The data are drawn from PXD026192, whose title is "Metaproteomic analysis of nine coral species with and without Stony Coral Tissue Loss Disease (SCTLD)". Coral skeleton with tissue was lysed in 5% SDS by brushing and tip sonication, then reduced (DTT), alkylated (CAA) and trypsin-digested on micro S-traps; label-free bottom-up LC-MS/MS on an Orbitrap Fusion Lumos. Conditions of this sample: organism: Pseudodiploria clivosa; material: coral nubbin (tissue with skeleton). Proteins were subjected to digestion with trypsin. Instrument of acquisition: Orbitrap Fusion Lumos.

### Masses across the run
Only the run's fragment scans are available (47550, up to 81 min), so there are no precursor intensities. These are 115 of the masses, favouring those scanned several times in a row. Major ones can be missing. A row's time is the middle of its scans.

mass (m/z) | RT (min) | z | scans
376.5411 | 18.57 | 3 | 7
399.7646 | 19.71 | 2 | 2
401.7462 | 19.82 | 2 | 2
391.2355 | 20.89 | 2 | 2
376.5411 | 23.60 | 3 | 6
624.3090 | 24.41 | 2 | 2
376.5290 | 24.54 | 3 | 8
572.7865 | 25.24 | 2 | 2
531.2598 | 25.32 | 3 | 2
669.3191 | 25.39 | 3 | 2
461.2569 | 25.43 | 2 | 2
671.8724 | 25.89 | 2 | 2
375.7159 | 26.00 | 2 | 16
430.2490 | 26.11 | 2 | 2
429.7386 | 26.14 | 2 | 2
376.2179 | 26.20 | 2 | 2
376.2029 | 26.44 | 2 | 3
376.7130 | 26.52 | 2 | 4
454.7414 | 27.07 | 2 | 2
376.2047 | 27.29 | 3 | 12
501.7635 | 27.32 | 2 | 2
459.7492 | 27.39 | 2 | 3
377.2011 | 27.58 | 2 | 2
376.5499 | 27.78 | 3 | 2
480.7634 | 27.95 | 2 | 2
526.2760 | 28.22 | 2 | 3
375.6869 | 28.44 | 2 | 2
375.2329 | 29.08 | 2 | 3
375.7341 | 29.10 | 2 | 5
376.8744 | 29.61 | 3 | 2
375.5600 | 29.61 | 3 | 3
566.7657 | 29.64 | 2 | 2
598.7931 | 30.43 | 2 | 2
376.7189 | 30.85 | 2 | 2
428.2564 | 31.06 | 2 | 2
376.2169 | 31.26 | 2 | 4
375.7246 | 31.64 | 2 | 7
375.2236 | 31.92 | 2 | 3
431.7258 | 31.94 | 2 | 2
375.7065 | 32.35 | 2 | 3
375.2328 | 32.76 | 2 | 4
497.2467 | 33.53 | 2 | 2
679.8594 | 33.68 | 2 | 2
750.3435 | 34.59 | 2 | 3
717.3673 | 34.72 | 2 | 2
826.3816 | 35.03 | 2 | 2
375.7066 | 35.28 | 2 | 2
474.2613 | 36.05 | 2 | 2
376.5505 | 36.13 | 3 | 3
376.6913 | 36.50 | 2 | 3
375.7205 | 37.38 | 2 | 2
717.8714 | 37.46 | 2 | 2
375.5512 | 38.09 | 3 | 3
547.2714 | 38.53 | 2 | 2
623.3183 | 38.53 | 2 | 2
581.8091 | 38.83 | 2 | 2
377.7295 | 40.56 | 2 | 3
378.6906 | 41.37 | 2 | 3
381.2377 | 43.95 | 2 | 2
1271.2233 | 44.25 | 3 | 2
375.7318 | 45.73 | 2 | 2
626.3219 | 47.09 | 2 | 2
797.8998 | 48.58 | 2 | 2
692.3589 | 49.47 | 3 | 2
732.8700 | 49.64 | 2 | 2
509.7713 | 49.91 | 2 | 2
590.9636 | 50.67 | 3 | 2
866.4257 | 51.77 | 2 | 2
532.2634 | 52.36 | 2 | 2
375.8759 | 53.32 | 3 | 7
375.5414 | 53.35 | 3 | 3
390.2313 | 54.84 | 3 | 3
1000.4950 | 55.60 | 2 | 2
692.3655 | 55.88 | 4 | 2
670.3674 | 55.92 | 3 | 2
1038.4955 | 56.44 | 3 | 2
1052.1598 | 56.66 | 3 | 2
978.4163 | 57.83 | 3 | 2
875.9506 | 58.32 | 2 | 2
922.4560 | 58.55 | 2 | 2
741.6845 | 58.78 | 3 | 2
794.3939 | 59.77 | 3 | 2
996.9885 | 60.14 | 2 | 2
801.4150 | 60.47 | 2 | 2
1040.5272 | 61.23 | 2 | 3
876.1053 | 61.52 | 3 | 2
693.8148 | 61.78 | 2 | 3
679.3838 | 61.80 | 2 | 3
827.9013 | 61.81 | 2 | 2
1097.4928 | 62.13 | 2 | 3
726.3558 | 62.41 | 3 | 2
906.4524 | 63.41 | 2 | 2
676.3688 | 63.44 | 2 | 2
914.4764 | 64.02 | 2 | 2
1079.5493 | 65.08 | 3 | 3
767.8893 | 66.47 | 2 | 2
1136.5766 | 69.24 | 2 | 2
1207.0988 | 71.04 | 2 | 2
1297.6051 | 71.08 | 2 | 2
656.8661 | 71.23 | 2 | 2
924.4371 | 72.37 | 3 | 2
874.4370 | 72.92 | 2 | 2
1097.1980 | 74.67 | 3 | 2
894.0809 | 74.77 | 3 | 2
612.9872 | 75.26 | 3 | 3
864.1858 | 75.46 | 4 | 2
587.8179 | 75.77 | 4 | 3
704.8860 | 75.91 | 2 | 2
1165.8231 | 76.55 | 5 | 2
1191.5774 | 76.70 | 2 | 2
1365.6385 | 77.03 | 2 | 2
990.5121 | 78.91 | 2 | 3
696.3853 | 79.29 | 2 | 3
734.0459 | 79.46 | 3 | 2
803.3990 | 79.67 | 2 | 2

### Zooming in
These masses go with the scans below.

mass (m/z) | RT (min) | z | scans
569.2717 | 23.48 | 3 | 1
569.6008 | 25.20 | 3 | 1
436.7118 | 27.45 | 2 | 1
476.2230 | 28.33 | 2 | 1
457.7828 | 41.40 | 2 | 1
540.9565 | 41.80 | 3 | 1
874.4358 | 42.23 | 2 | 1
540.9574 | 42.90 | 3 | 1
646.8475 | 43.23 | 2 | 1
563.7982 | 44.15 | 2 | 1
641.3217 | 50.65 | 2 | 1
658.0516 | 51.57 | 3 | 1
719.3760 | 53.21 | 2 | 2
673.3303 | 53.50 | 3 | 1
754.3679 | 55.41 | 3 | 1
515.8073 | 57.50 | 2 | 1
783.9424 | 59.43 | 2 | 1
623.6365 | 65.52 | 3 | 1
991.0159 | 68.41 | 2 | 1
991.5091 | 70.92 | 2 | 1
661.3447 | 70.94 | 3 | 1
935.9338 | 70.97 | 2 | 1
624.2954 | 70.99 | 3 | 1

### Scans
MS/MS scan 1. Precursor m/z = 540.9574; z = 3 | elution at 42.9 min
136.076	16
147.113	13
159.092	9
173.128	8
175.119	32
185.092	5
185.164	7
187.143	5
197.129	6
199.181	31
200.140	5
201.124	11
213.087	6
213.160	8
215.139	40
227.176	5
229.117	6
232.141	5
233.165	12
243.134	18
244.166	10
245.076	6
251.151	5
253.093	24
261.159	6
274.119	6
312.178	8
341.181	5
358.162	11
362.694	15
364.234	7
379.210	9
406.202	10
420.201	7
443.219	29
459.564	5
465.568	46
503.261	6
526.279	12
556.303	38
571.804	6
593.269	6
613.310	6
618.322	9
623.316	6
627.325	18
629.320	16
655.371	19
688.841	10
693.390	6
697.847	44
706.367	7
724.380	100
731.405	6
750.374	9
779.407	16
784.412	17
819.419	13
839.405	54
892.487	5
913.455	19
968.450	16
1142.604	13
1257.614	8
Peptide candidates:
#1 LIHDTKEEVLMHR (99%)
Assigned peaks: 175.119 [y1], 312.178 [y2], 443.219 [y3], 556.303 [y4], 655.371 [y5], 784.412 [y6], 913.455 [y7], 1142.604 [y9], 571.804 [y9++], 1257.614 [y10], 629.320 [y10++], 697.847 [y11++], 465.568 [y11+++], 503.261 [y12+++], 227.176 [b2], 364.234 [b3], 688.841 [y11-H2O++], 199.181 [a2], 358.162 [internal EEV]

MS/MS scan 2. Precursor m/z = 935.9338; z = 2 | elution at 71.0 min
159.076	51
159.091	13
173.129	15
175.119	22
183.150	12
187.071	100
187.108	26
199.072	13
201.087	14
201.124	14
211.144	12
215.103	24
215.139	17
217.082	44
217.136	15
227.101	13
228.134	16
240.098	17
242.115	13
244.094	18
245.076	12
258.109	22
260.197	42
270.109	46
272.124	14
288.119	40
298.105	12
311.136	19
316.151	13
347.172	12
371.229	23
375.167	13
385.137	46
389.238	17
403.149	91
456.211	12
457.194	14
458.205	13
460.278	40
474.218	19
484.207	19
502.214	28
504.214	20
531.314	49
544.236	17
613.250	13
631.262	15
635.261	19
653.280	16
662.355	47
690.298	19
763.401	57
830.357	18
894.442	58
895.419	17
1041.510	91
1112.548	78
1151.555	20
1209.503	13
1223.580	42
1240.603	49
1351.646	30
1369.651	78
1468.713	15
Peptide candidates:
#1 N[+0.9840]ATN[+0.9840]VEQAFMTMAAEIK (99%)
Assigned peaks: 260.197 [y2], 389.238 [y3], 460.278 [y4], 531.314 [y5], 662.355 [y6], 763.401 [y7], 894.442 [y8], 1041.510 [y9], 1112.548 [y10], 1240.603 [y11], 1369.651 [y12], 1468.713 [y13], 187.071 [b2], 288.119 [b3], 403.149 [b4], 502.214 [b5], 631.262 [b6], 830.357 [b8], 1209.503 [b11], 371.229 [y3-H2O], 1223.580 [y11-NH3], 1351.646 [y12-H2O], 270.109 [b3-H2O], 385.137 [b4-H2O], 484.207 [b5-H2O], 613.250 [b6-H2O], 159.076 [a2], 474.218 [a5], 187.108 [internal N[+0.9840]V-CO], 199.072 [internal TN[+0.9840]-H2O], 201.087 [internal AE], 215.103 [internal N[+0.9840]V], 217.082 [internal TN[+0.9840]], 240.098 [internal EQ-H2O], 258.109 [internal EQ], 272.124 [internal AAE], 316.151 [internal TN[+0.9840]V], 347.172 [internal QAF], 375.167 [internal TMAA]

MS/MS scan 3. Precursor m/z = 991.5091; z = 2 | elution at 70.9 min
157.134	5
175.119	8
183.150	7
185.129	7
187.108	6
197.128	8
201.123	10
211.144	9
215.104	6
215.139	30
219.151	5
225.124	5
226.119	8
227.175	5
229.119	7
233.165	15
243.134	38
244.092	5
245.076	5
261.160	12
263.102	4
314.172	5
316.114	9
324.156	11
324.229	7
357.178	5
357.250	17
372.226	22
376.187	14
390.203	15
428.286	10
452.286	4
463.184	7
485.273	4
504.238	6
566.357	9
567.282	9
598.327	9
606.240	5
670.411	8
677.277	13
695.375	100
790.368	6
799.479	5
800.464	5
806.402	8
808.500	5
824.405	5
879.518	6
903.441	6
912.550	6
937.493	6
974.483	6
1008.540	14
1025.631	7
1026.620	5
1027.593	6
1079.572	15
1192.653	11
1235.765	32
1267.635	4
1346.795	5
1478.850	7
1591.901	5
Peptide candidates:
#1 N[+0.9840]VFDEAILAALEPPEQPK (98%)
Assigned peaks: 372.226 [y3], 598.327 [y5], 695.375 [y6], 824.405 [y7], 937.493 [y8], 1008.540 [y9], 1079.572 [y10], 1192.653 [y11], 215.104 [b2], 606.240 [b5], 677.277 [b6], 790.368 [b7], 903.441 [b8], 974.483 [b9], 806.402 [y7-H2O], 187.108 [a2], 314.172 [internal EAI], 316.114 [internal DEA], 324.156 [internal EPP], 463.184 [internal FDEA]

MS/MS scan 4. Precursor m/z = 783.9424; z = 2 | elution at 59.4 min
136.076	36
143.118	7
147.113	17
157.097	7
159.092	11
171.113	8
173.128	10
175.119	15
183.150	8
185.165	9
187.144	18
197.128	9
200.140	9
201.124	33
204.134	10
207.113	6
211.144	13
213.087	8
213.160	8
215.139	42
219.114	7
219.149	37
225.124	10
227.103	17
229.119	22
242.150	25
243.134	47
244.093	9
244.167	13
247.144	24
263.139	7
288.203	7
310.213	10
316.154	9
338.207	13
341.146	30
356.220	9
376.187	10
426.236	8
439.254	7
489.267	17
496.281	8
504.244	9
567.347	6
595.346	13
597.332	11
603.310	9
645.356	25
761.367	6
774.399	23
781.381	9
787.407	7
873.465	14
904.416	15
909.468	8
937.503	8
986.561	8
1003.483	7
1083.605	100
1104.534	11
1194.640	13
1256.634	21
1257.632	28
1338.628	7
Peptide candidates:
#1 ELLQPLVEGVLNDK (99%)
Assigned peaks: 147.113 [y1], 376.187 [y3], 489.267 [y4], 645.356 [y6], 774.399 [y7], 873.465 [y8], 986.561 [y9], 1083.605 [y10], 243.134 [b2], 356.220 [b3], 1194.640 [y11-NH3], 597.332 [y11-H2O++], 225.124 [b2-H2O], 338.207 [b3-H2O], 215.139 [a2], 310.213 [internal PLV], 439.254 [internal PLVE], 595.346 [internal PLVEGV]

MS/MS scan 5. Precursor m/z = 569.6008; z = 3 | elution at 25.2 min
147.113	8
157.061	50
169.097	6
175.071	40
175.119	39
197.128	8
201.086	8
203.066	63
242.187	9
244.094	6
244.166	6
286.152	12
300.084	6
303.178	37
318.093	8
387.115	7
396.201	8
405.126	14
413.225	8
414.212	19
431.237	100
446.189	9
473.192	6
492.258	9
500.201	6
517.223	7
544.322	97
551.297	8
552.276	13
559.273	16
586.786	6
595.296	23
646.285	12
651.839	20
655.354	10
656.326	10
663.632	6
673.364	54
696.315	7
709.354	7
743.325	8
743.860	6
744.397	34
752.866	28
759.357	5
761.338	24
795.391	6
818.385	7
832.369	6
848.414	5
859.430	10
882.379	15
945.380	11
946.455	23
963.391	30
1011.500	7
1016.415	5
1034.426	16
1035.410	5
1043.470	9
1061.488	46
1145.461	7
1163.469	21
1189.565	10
Peptide candidates:
#1 SDSN[+0.9840]LKN[+0.9840]SDAEIQQR (99%)
Assigned peaks: 175.119 [y1], 303.178 [y2], 431.237 [y3], 544.322 [y4], 673.364 [y5], 744.397 [y6], 859.430 [y7], 946.455 [y8], 1061.488 [y9], 595.296 [y10++], 651.839 [y11++], 709.354 [y12++], 752.866 [y13++], 203.066 [b2], 405.126 [b4], 761.338 [b7], 963.391 [b9], 1034.426 [b10], 1163.469 [b11], 286.152 [y2-NH3], 413.225 [y3-H2O], 414.212 [y3-NH3], 655.354 [y5-H2O], 1043.470 [y9-H2O], 586.786 [y10-NH3++], 743.860 [y13-H2O++], 387.115 [b4-H2O], 500.201 [b5-H2O], 743.325 [b7-H2O], 945.380 [b9-H2O], 473.192 [b9-H2O++], 1016.415 [b10-H2O], 1145.461 [b11-H2O], 175.071 [a2], 201.086 [internal AE], 242.187 [internal LK], 300.084 [internal DSN[+0.9840]-H2O], 318.093 [internal DSN[+0.9840]], 446.189 [internal KN[+0.9840]SD]

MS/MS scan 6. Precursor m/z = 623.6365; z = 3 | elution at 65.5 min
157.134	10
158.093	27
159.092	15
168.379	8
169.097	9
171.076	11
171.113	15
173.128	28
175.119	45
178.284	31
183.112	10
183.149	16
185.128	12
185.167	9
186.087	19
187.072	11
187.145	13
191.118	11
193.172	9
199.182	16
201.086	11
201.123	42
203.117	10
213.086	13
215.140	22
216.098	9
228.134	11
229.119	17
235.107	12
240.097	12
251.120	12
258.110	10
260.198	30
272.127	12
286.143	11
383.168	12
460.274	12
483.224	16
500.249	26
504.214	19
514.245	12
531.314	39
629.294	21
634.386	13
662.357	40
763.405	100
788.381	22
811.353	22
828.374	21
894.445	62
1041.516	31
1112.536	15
Compared with scan 2, the neutral mass is about 1.97 Da lighter. Shared peaks include that scan's y2, y4, y5, y6, y7, y8, y9 and y10. Shifted by that mass: that scan's b5 to 500.249, b6 to 629.294, b8 to 828.374.
Peptide candidates:
#1 NATNVEQAFMTMAAEIK (99%)
Assigned peaks: 260.198 [y2], 460.274 [y4], 531.314 [y5], 662.357 [y6], 763.405 [y7], 894.445 [y8], 1041.516 [y9], 1112.536 [y10], 186.087 [b2], 500.249 [b5], 629.294 [b6], 828.374 [b8], 383.168 [b4-H2O], 483.224 [b5-NH3], 811.353 [b8-NH3], 158.093 [a2], 201.086 [internal AE], 201.123 [internal VE-CO], 216.098 [internal TN], 229.119 [internal VE], 240.097 [internal EQ-H2O], 258.110 [internal EQ], 272.127 [internal AAE]

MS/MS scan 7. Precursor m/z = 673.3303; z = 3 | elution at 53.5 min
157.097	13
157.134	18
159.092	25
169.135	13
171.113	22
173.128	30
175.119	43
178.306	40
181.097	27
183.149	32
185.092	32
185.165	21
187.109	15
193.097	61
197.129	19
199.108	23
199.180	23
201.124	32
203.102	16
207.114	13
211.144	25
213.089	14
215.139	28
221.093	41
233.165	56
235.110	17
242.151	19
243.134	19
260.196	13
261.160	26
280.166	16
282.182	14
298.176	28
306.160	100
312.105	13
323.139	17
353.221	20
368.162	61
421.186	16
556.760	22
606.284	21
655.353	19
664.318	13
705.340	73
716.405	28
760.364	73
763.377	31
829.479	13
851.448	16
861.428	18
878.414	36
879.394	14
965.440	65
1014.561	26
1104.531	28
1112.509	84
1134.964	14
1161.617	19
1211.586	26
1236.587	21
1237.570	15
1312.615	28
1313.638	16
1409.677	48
Peptide candidates:
#1 GYFIQPTVFSDVKDDMR (99%)
Assigned peaks: 175.119 [y1], 306.160 [y2], 421.186 [y3], 664.318 [y5], 763.377 [y6], 878.414 [y7], 965.440 [y8], 1112.509 [y9], 556.760 [y9++], 1211.586 [y10], 606.284 [y10++], 1312.615 [y11], 1409.677 [y12], 705.340 [y12++], 221.093 [b2], 368.162 [b3], 760.364 [y13-H2O++], 1237.570 [b11-H2O], 193.097 [a2], 171.113 [internal PT-CO], 173.128 [internal TV-CO], 181.097 [internal PT-H2O], 199.108 [internal PT], 201.124 [internal TV], 207.114 [internal FS-CO], 233.165 [internal FI-CO], 235.110 [internal FS], 242.151 [internal IQ], 261.160 [internal FI], 280.166 [internal PTV-H2O], 298.176 [internal PTV]

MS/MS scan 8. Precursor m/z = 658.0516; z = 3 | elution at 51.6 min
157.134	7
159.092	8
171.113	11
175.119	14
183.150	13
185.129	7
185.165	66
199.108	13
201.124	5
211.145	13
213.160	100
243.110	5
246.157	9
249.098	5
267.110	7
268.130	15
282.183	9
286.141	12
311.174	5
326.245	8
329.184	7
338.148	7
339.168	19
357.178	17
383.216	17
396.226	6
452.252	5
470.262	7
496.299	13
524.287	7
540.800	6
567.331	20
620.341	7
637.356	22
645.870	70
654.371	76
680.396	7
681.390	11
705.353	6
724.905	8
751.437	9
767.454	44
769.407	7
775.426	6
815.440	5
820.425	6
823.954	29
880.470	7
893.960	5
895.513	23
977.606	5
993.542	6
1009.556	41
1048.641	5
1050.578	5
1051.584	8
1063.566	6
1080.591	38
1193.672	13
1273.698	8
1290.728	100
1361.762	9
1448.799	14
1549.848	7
Peptide candidates: unassigned

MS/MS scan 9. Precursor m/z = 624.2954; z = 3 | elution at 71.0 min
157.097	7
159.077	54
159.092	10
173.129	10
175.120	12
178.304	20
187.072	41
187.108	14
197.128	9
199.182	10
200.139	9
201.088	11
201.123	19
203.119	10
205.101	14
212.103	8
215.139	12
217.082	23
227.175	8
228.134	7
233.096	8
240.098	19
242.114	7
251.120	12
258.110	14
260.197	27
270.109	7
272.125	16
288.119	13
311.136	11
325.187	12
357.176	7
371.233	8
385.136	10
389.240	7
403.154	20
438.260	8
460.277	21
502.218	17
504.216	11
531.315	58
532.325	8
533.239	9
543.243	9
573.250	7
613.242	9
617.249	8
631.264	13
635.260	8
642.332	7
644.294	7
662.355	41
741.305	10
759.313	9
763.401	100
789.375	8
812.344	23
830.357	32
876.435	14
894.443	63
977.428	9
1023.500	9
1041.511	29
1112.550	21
Same neutral mass as scan 2, at another charge and at about the same time. Shared peaks include that scan's y3, y4, y5, y6, y7, y8, y9 and y10.
Peptide candidates:
#1 N[+0.9840]ATN[+0.9840]VEQAFMTMAAEIK (99%)
Assigned peaks: 260.197 [y2], 389.240 [y3], 460.277 [y4], 531.315 [y5], 662.355 [y6], 763.401 [y7], 894.443 [y8], 1041.511 [y9], 1112.550 [y10], 187.072 [b2], 288.119 [b3], 502.218 [b5], 631.264 [b6], 759.313 [b7], 830.357 [b8], 977.428 [b9], 371.233 [y3-H2O], 876.435 [y8-H2O], 1023.500 [y9-H2O], 270.109 [b3-H2O], 385.136 [b4-H2O], 613.242 [b6-H2O], 741.305 [b7-H2O], 812.344 [b8-H2O], 159.077 [a2], 201.088 [internal AE], 205.101 [internal MT-CO], 217.082 [internal TN[+0.9840]], 233.096 [internal MT], 240.098 [internal EQ-H2O], 258.110 [internal EQ], 272.125 [internal AAE], 357.176 [internal VEQ]

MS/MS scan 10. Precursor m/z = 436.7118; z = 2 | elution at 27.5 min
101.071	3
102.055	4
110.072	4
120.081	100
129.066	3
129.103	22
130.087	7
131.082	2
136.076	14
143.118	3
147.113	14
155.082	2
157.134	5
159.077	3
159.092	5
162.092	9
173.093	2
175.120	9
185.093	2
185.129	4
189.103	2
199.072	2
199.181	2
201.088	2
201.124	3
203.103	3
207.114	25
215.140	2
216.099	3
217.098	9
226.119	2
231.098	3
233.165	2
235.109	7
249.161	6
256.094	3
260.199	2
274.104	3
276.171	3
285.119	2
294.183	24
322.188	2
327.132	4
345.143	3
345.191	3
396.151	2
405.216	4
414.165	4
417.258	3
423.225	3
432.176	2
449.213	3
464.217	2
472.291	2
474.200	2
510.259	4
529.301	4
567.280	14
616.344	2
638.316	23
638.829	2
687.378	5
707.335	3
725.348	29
Peptide candidates:
#1 FSAGSEFK (99%)
Assigned peaks: 147.113 [y1], 294.183 [y2], 423.225 [y3], 510.259 [y4], 567.280 [y5], 638.316 [y6], 725.348 [y7], 235.109 [b2], 129.103 [y1-H2O], 130.087 [y1-NH3], 276.171 [y2-H2O], 405.216 [y3-H2O], 707.335 [y7-H2O], 217.098 [b2-H2O], 207.114 [a2], 101.071 [internal AG-CO], 129.066 [internal AG], 131.082 [internal SA-CO], 159.077 [internal SA], 216.099 [internal SAG], 256.094 [internal GSE-H2O], 274.104 [internal GSE], 345.143 [internal AGSE], 102.055 [imm(E)], 120.081 [imm(F)]

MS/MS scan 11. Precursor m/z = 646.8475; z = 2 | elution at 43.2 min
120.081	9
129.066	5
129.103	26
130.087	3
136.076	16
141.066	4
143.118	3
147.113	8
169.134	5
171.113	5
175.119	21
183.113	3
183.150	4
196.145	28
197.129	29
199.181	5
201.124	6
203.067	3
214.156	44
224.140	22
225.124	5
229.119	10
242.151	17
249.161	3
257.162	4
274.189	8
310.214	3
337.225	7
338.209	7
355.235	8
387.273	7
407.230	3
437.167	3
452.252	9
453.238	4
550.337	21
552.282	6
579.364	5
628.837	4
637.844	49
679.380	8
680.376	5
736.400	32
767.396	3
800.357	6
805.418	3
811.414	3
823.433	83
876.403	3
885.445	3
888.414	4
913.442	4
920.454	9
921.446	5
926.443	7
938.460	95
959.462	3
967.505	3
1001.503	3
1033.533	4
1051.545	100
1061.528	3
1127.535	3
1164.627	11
Peptide candidates:
#1 QLLDSGEYIVR (99%)
Assigned peaks: 175.119 [y1], 274.189 [y2], 387.273 [y3], 550.337 [y4], 679.380 [y5], 736.400 [y6], 823.433 [y7], 938.460 [y8], 1051.545 [y9], 1164.627 [y10], 242.151 [b2], 355.235 [b3], 257.162 [y2-NH3], 805.418 [y7-H2O], 920.454 [y8-H2O], 1033.533 [y9-H2O], 224.140 [b2-H2O], 225.124 [b2-NH3], 337.225 [b3-H2O], 338.209 [b3-NH3], 452.252 [b4-H2O], 453.238 [b4-NH3], 888.414 [b8-H2O], 1001.503 [b9-H2O], 214.156 [a2], 637.844 [precursor-H2O++], 201.124 [internal LD-CO], 203.067 [internal DS], 229.119 [internal LD], 437.167 [internal SGEY], 136.076 [imm(Y)]

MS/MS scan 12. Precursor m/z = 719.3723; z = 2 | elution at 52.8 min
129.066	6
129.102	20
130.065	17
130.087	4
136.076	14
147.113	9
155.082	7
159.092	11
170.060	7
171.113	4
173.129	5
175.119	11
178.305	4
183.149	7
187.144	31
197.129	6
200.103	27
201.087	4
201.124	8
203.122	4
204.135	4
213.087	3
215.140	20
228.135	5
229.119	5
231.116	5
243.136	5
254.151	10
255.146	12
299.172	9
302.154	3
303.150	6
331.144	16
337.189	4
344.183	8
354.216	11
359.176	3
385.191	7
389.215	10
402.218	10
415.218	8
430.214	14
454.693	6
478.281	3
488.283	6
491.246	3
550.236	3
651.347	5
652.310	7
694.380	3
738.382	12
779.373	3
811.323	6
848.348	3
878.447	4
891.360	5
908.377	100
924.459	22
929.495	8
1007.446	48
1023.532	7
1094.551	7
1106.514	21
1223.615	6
Peptide candidates:
#1 TLEAVWSYVNAGK (99%)
Assigned peaks: 147.113 [y1], 204.135 [y2], 389.215 [y4], 488.283 [y5], 651.347 [y6], 738.382 [y7], 924.459 [y8], 1023.532 [y9], 1223.615 [y11], 215.140 [b2], 344.183 [b3], 415.218 [b4], 129.102 [y1-H2O], 130.087 [y1-NH3], 197.129 [b2-H2O], 187.144 [a2], 136.076 [imm(Y)], 159.092 [imm(W)]

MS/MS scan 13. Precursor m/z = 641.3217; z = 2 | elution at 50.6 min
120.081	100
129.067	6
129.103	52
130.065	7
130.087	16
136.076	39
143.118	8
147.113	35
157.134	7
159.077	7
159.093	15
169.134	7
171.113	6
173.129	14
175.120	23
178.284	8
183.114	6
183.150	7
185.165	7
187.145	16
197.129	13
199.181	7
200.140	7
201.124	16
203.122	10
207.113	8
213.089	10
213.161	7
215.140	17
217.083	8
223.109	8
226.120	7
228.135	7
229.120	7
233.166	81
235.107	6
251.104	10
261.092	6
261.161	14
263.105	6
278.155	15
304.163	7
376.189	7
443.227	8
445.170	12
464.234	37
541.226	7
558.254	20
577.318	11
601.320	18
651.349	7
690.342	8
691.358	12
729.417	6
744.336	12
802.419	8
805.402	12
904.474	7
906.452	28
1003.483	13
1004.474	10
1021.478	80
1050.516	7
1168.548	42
Peptide candidates:
#1 IFN[+0.9840]TNNLWMK (99%)
Assigned peaks: 147.113 [y1], 278.155 [y2], 464.234 [y3], 577.318 [y4], 691.358 [y5], 805.402 [y6], 906.452 [y7], 1021.478 [y8], 1168.548 [y9], 261.161 [b2], 376.189 [b3], 129.103 [y1-H2O], 130.087 [y1-NH3], 233.166 [a2], 200.140 [internal NL-CO], 217.083 [internal N[+0.9840]T], 228.135 [internal NL], 235.107 [internal FN[+0.9840]-CO], 263.105 [internal FN[+0.9840]], 443.227 [internal TNNL], 445.170 [internal N[+0.9840]TNN], 120.081 [imm(F)], 159.093 [imm(W)]

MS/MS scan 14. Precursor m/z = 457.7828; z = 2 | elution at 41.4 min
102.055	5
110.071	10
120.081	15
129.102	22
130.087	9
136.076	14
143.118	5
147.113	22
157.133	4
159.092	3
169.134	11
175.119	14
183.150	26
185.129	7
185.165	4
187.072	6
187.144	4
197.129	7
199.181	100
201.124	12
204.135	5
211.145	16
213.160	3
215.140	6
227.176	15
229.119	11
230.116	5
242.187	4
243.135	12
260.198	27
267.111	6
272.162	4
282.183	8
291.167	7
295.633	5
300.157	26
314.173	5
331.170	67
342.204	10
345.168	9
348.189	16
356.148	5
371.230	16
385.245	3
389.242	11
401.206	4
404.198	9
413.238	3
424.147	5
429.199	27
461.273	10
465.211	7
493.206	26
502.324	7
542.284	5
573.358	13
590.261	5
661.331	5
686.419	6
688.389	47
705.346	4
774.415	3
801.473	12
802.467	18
Peptide candidates:
#1 LIN[+0.9840]AIELK (99%)
Assigned peaks: 147.113 [y1], 260.198 [y2], 389.242 [y3], 502.324 [y4], 573.358 [y5], 688.389 [y6], 801.473 [y7], 227.176 [b2], 342.204 [b3], 413.238 [b4], 129.102 [y1-H2O], 130.087 [y1-NH3], 242.187 [y2-H2O], 371.230 [y3-H2O], 199.181 [a2], 385.245 [a4], 300.157 [internal IN[+0.9840]A], 314.173 [internal AIE], 429.199 [internal N[+0.9840]AIE], 102.055 [imm(E)]

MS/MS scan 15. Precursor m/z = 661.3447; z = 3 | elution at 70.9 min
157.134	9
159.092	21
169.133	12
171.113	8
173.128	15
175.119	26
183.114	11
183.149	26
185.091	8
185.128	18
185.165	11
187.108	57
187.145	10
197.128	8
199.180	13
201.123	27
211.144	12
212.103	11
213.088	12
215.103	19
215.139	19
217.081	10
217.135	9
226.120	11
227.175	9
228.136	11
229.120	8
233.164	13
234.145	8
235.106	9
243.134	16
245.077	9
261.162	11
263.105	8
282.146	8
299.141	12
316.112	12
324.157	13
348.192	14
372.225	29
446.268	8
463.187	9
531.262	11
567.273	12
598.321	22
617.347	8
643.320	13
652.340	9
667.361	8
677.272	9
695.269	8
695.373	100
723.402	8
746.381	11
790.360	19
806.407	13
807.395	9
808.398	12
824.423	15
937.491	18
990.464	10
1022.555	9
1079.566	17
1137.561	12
The same neutral mass as scan 3, in a different charge state and at about the same time. The peaks in common include that scan's b6, b7, y3, y5, y6, y7, y8 and y10.
Peptide candidates:
#1 N[+0.9840]VFDEAILAALEPPEQPK (98%)
Assigned peaks: 372.225 [y3], 598.321 [y5], 695.373 [y6], 348.192 [y6++], 824.423 [y7], 937.491 [y8], 1079.566 [y10], 215.103 [b2], 677.272 [b6], 790.360 [b7], 806.407 [y7-H2O], 807.395 [y7-NH3], 187.108 [a2], 316.112 [internal DEA], 324.157 [internal EPP]

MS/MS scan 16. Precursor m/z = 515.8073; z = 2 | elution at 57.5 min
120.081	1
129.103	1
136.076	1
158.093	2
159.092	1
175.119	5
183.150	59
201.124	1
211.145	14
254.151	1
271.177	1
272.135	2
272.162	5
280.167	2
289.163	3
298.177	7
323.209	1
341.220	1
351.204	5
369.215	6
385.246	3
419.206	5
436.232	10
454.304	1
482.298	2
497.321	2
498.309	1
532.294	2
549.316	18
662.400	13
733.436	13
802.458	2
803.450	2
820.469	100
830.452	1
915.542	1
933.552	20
Peptide candidates:
#1 PISAILFGGR (99%)
Assigned peaks: 175.119 [y1], 289.163 [y3], 436.232 [y4], 549.316 [y5], 662.400 [y6], 733.436 [y7], 820.469 [y8], 933.552 [y9], 211.145 [b2], 298.177 [b3], 369.215 [b4], 482.298 [b5], 158.093 [y1-NH3], 272.135 [y3-NH3], 419.206 [y4-NH3], 532.294 [y5-NH3], 802.458 [y8-H2O], 803.450 [y8-NH3], 915.542 [y9-H2O], 280.167 [b3-H2O], 351.204 [b4-H2O], 183.150 [a2], 341.220 [a4], 454.304 [a5], 201.124 [internal IS], 254.151 [internal ISA-H2O], 272.162 [internal ISA], 385.246 [internal ISAI], 120.081 [imm(F)]

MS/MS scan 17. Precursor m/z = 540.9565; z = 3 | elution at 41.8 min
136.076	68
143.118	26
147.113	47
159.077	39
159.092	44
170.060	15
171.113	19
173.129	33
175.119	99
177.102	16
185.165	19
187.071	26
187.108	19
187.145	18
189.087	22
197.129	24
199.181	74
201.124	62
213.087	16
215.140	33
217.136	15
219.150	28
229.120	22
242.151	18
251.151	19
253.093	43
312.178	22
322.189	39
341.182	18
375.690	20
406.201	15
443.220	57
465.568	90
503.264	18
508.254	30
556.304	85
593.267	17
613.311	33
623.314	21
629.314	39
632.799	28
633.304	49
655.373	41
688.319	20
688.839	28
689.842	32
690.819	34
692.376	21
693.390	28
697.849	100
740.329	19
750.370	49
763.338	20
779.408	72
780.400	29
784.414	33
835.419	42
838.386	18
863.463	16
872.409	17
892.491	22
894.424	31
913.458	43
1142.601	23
The same precursor as scan 1. Shared peaks include that scan's y5, y6, y7, y9, y10++, y11++, y11+++ and y12+++.
Peptide candidates:
#1 LIHDTKEEVLMHR (99%)
Assigned peaks: 175.119 [y1], 312.178 [y2], 443.220 [y3], 556.304 [y4], 655.373 [y5], 784.414 [y6], 913.458 [y7], 1142.601 [y9], 629.314 [y10++], 697.849 [y11++], 465.568 [y11+++], 503.264 [y12+++], 688.839 [y11-H2O++], 199.181 [a2]

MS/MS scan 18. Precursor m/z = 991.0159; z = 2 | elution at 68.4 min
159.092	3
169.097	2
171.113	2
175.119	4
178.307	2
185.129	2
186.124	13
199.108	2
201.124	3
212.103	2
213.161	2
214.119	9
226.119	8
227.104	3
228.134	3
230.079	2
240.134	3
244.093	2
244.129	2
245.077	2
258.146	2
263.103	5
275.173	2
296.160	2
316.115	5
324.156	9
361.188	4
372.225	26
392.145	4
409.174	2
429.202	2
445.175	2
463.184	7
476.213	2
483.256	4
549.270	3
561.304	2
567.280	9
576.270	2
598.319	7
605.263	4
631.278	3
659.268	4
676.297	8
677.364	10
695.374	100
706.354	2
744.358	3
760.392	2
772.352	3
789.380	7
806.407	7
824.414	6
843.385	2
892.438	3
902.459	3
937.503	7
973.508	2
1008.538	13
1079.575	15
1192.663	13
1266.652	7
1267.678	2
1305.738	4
Compared with scan 3, the neutral mass is about 0.99 Da lighter. Recurring here: scan 3's y3, y5, y6, y7, y8, y9, y10 and y11. Moved by the same mass: scan 3's b2 to 214.119, b5 to 605.263, b6 to 676.297, b7 to 789.380, b8 to 902.459.
Peptide candidates:
#1 NVFDEAILAALEPPEQPK (85%)
#2 NVFDEAILAALEPPEPQK (10%)
The order of two neighbouring residues is in doubt.
Assigned peaks (best match): 372.225 [y3], 598.319 [y5], 695.374 [y6], 824.414 [y7], 937.503 [y8], 1008.538 [y9], 1079.575 [y10], 1192.663 [y11], 1305.738 [y12], 214.119 [b2], 361.188 [b3], 476.213 [b4], 605.263 [b5], 676.297 [b6], 789.380 [b7], 902.459 [b8], 973.508 [b9], 483.256 [y4-H2O], 677.364 [y6-H2O], 806.407 [y7-H2O], 659.268 [b6-NH3], 772.352 [b7-NH3], 186.124 [a2], 185.129 [internal AI], 199.108 [internal EP-CO], 226.119 [internal QP], 227.104 [internal EP], 245.077 [internal DE], 263.103 [internal FD], 316.115 [internal DEA], 324.156 [internal EPP], 392.145 [internal FDE], 429.202 [internal DEAI], 463.184 [internal FDEA], 549.270 [internal PPEQP]

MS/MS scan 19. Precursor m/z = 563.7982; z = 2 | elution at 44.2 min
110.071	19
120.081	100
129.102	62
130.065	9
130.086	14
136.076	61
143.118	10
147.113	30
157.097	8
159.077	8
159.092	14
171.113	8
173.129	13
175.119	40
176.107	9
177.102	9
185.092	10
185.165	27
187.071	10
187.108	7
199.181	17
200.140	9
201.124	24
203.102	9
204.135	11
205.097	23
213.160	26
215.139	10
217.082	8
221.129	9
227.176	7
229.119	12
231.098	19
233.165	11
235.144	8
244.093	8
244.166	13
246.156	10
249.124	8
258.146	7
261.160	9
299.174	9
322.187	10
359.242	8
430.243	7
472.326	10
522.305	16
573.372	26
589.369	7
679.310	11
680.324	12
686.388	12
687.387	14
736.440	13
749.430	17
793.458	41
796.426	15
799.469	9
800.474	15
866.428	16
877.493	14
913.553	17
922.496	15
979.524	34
Peptide candidates:
#1 FGEGYTLLAR (99%)
Assigned peaks: 175.119 [y1], 246.156 [y2], 359.242 [y3], 472.326 [y4], 573.372 [y5], 736.440 [y6], 793.458 [y7], 922.496 [y8], 979.524 [y9], 205.097 [b2], 177.102 [a2], 244.093 [internal GEG], 120.081 [imm(F)], 136.076 [imm(Y)]

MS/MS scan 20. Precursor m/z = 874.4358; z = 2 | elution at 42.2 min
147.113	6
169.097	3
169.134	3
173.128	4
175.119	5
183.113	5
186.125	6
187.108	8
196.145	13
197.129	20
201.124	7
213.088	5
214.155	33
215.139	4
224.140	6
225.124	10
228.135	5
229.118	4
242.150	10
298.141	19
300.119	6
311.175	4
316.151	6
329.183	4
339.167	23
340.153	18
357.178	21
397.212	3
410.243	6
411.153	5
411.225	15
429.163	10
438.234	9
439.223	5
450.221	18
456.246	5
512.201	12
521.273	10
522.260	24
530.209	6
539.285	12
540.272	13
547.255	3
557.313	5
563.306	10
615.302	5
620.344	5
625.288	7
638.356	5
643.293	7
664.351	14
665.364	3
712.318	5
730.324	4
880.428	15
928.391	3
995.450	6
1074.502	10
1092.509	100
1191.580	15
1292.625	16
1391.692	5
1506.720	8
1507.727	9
Peptide candidates:
#1 QIDVTVPDSETLSSEK (99%)
Assigned peaks: 147.113 [y1], 450.221 [y4], 563.306 [y5], 664.351 [y6], 880.428 [y8], 995.450 [y9], 1092.509 [y10], 1191.580 [y11], 1292.625 [y12], 1391.692 [y13], 1506.720 [y14], 242.150 [b2], 357.178 [b3], 456.246 [b4], 1074.502 [y10-H2O], 224.140 [b2-H2O], 225.124 [b2-NH3], 339.167 [b3-H2O], 340.153 [b3-NH3], 438.234 [b4-H2O], 439.223 [b4-NH3], 539.285 [b5-H2O], 540.272 [b5-NH3], 638.356 [b6-H2O], 214.155 [a2], 329.183 [a3], 169.134 [internal VP-CO], 173.128 [internal VT-CO], 183.113 [internal VT-H2O], 197.129 [internal VP], 201.124 [internal VT], 213.088 [internal PD], 215.139 [internal TL], 229.118 [internal ID], 298.141 [internal DVT-H2O], 300.119 [internal PDS], 316.151 [internal DVT], 429.163 [internal PDSE], 530.209 [internal PDSET], 643.293 [internal PDSETL], 1507.727 [y14 13C]

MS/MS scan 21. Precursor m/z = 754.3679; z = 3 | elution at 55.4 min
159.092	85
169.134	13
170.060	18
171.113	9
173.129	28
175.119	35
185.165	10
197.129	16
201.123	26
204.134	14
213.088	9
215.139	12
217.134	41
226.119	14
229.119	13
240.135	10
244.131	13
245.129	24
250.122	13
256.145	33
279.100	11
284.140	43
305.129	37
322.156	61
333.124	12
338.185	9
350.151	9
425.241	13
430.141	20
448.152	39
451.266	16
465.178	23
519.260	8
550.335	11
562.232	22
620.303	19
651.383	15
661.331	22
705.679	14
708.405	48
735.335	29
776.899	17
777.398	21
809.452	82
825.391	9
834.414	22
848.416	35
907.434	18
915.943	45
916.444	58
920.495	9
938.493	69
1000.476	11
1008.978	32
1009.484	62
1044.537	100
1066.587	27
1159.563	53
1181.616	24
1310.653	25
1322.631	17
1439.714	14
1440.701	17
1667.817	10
Peptide candidates: no peptide assigned

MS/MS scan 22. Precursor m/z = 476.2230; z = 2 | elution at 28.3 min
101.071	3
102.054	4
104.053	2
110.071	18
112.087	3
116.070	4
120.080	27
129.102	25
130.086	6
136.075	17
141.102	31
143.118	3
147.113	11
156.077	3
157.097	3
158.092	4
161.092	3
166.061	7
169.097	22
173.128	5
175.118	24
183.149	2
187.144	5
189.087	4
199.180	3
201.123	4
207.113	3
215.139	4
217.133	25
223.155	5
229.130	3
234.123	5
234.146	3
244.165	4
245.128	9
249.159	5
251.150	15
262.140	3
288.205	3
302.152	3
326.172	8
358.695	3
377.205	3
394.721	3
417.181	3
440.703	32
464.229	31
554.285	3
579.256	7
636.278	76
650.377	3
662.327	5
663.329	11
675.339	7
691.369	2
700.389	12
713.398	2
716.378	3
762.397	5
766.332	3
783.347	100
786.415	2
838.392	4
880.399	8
Peptide candidates:
#1 APFGN[+0.9840]SMAR (99%)
Assigned peaks: 175.118 [y1], 464.229 [y4], 579.256 [y5], 636.278 [y6], 783.347 [y7], 880.399 [y8], 440.703 [y8++], 169.097 [b2], 158.092 [y1-NH3], 229.130 [y2-NH3], 141.102 [a2], 217.133 [internal PF-CO], 245.128 [internal PF], 302.152 [internal PFG], 104.053 [imm(M)], 112.087 [imm(R-NH3)], 120.080 [imm(F)]

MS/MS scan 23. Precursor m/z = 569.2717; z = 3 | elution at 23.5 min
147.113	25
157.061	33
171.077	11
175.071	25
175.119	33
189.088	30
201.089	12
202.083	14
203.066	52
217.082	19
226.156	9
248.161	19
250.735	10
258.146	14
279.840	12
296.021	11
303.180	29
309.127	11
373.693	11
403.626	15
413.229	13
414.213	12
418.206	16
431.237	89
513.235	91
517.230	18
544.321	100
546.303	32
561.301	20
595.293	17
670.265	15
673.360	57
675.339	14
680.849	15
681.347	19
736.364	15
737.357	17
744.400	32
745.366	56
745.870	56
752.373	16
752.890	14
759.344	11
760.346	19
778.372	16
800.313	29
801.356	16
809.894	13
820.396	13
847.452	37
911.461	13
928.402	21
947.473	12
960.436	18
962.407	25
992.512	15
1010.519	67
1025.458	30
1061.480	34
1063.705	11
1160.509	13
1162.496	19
Relative to scan 5, this peptide measures about 0.99 Da lighter. The peaks in common include scan 5's y1, y2, y3, y4, y5, y6, y9 and y10++. Moved by the same mass, divided by the ion's charge: scan 5's b7 to 760.346, b9 to 962.407, b11 to 1162.496, y13++ to 752.373.
Peptide candidates:
#1 SDSNLKN[+0.9840]SDAEIQQR (98%)
Assigned peaks: 175.119 [y1], 303.180 [y2], 431.237 [y3], 544.321 [y4], 673.360 [y5], 744.400 [y6], 1061.480 [y9], 595.293 [y10++], 752.373 [y13++], 809.894 [y14++], 203.066 [b2], 517.230 [b5], 760.346 [b7], 962.407 [b9], 1162.496 [b11], 413.229 [y3-H2O], 414.213 [y3-NH3], 175.071 [a2]

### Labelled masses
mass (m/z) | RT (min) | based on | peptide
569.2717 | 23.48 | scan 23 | SDSNLKN[+0.9840]SDAEIQQR
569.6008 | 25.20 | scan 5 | SDSN[+0.9840]LKN[+0.9840]SDAEIQQR
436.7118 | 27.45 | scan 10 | FSAGSEFK
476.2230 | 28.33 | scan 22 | APFGN[+0.9840]SMAR
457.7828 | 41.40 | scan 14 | LIN[+0.9840]AIELK
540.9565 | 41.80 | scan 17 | LIHDTKEEVLMHR
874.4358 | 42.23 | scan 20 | QIDVTVPDSETLSSEK
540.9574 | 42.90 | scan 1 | LIHDTKEEVLMHR
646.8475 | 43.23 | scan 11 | QLLDSGEYIVR
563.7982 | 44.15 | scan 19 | FGEGYTLLAR
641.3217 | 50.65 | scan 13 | IFN[+0.9840]TNNLWMK
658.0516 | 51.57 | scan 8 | unknown
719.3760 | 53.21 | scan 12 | TLEAVWSYVNAGK
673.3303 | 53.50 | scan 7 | GYFIQPTVFSDVKDDMR
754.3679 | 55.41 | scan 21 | unknown
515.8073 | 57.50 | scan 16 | PISAILFGGR
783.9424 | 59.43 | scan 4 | ELLQPLVEGVLNDK
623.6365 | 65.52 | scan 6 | NATNVEQAFMTMAAEIK
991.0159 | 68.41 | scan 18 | NVFDEAILAALEPPEQPK
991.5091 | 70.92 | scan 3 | N[+0.9840]VFDEAILAALEPPEQPK
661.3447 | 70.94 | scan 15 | N[+0.9840]VFDEAILAALEPPEQPK
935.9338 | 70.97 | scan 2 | N[+0.9840]ATN[+0.9840]VEQAFMTMAAEIK
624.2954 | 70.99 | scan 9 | N[+0.9840]ATN[+0.9840]VEQAFMTMAAEIK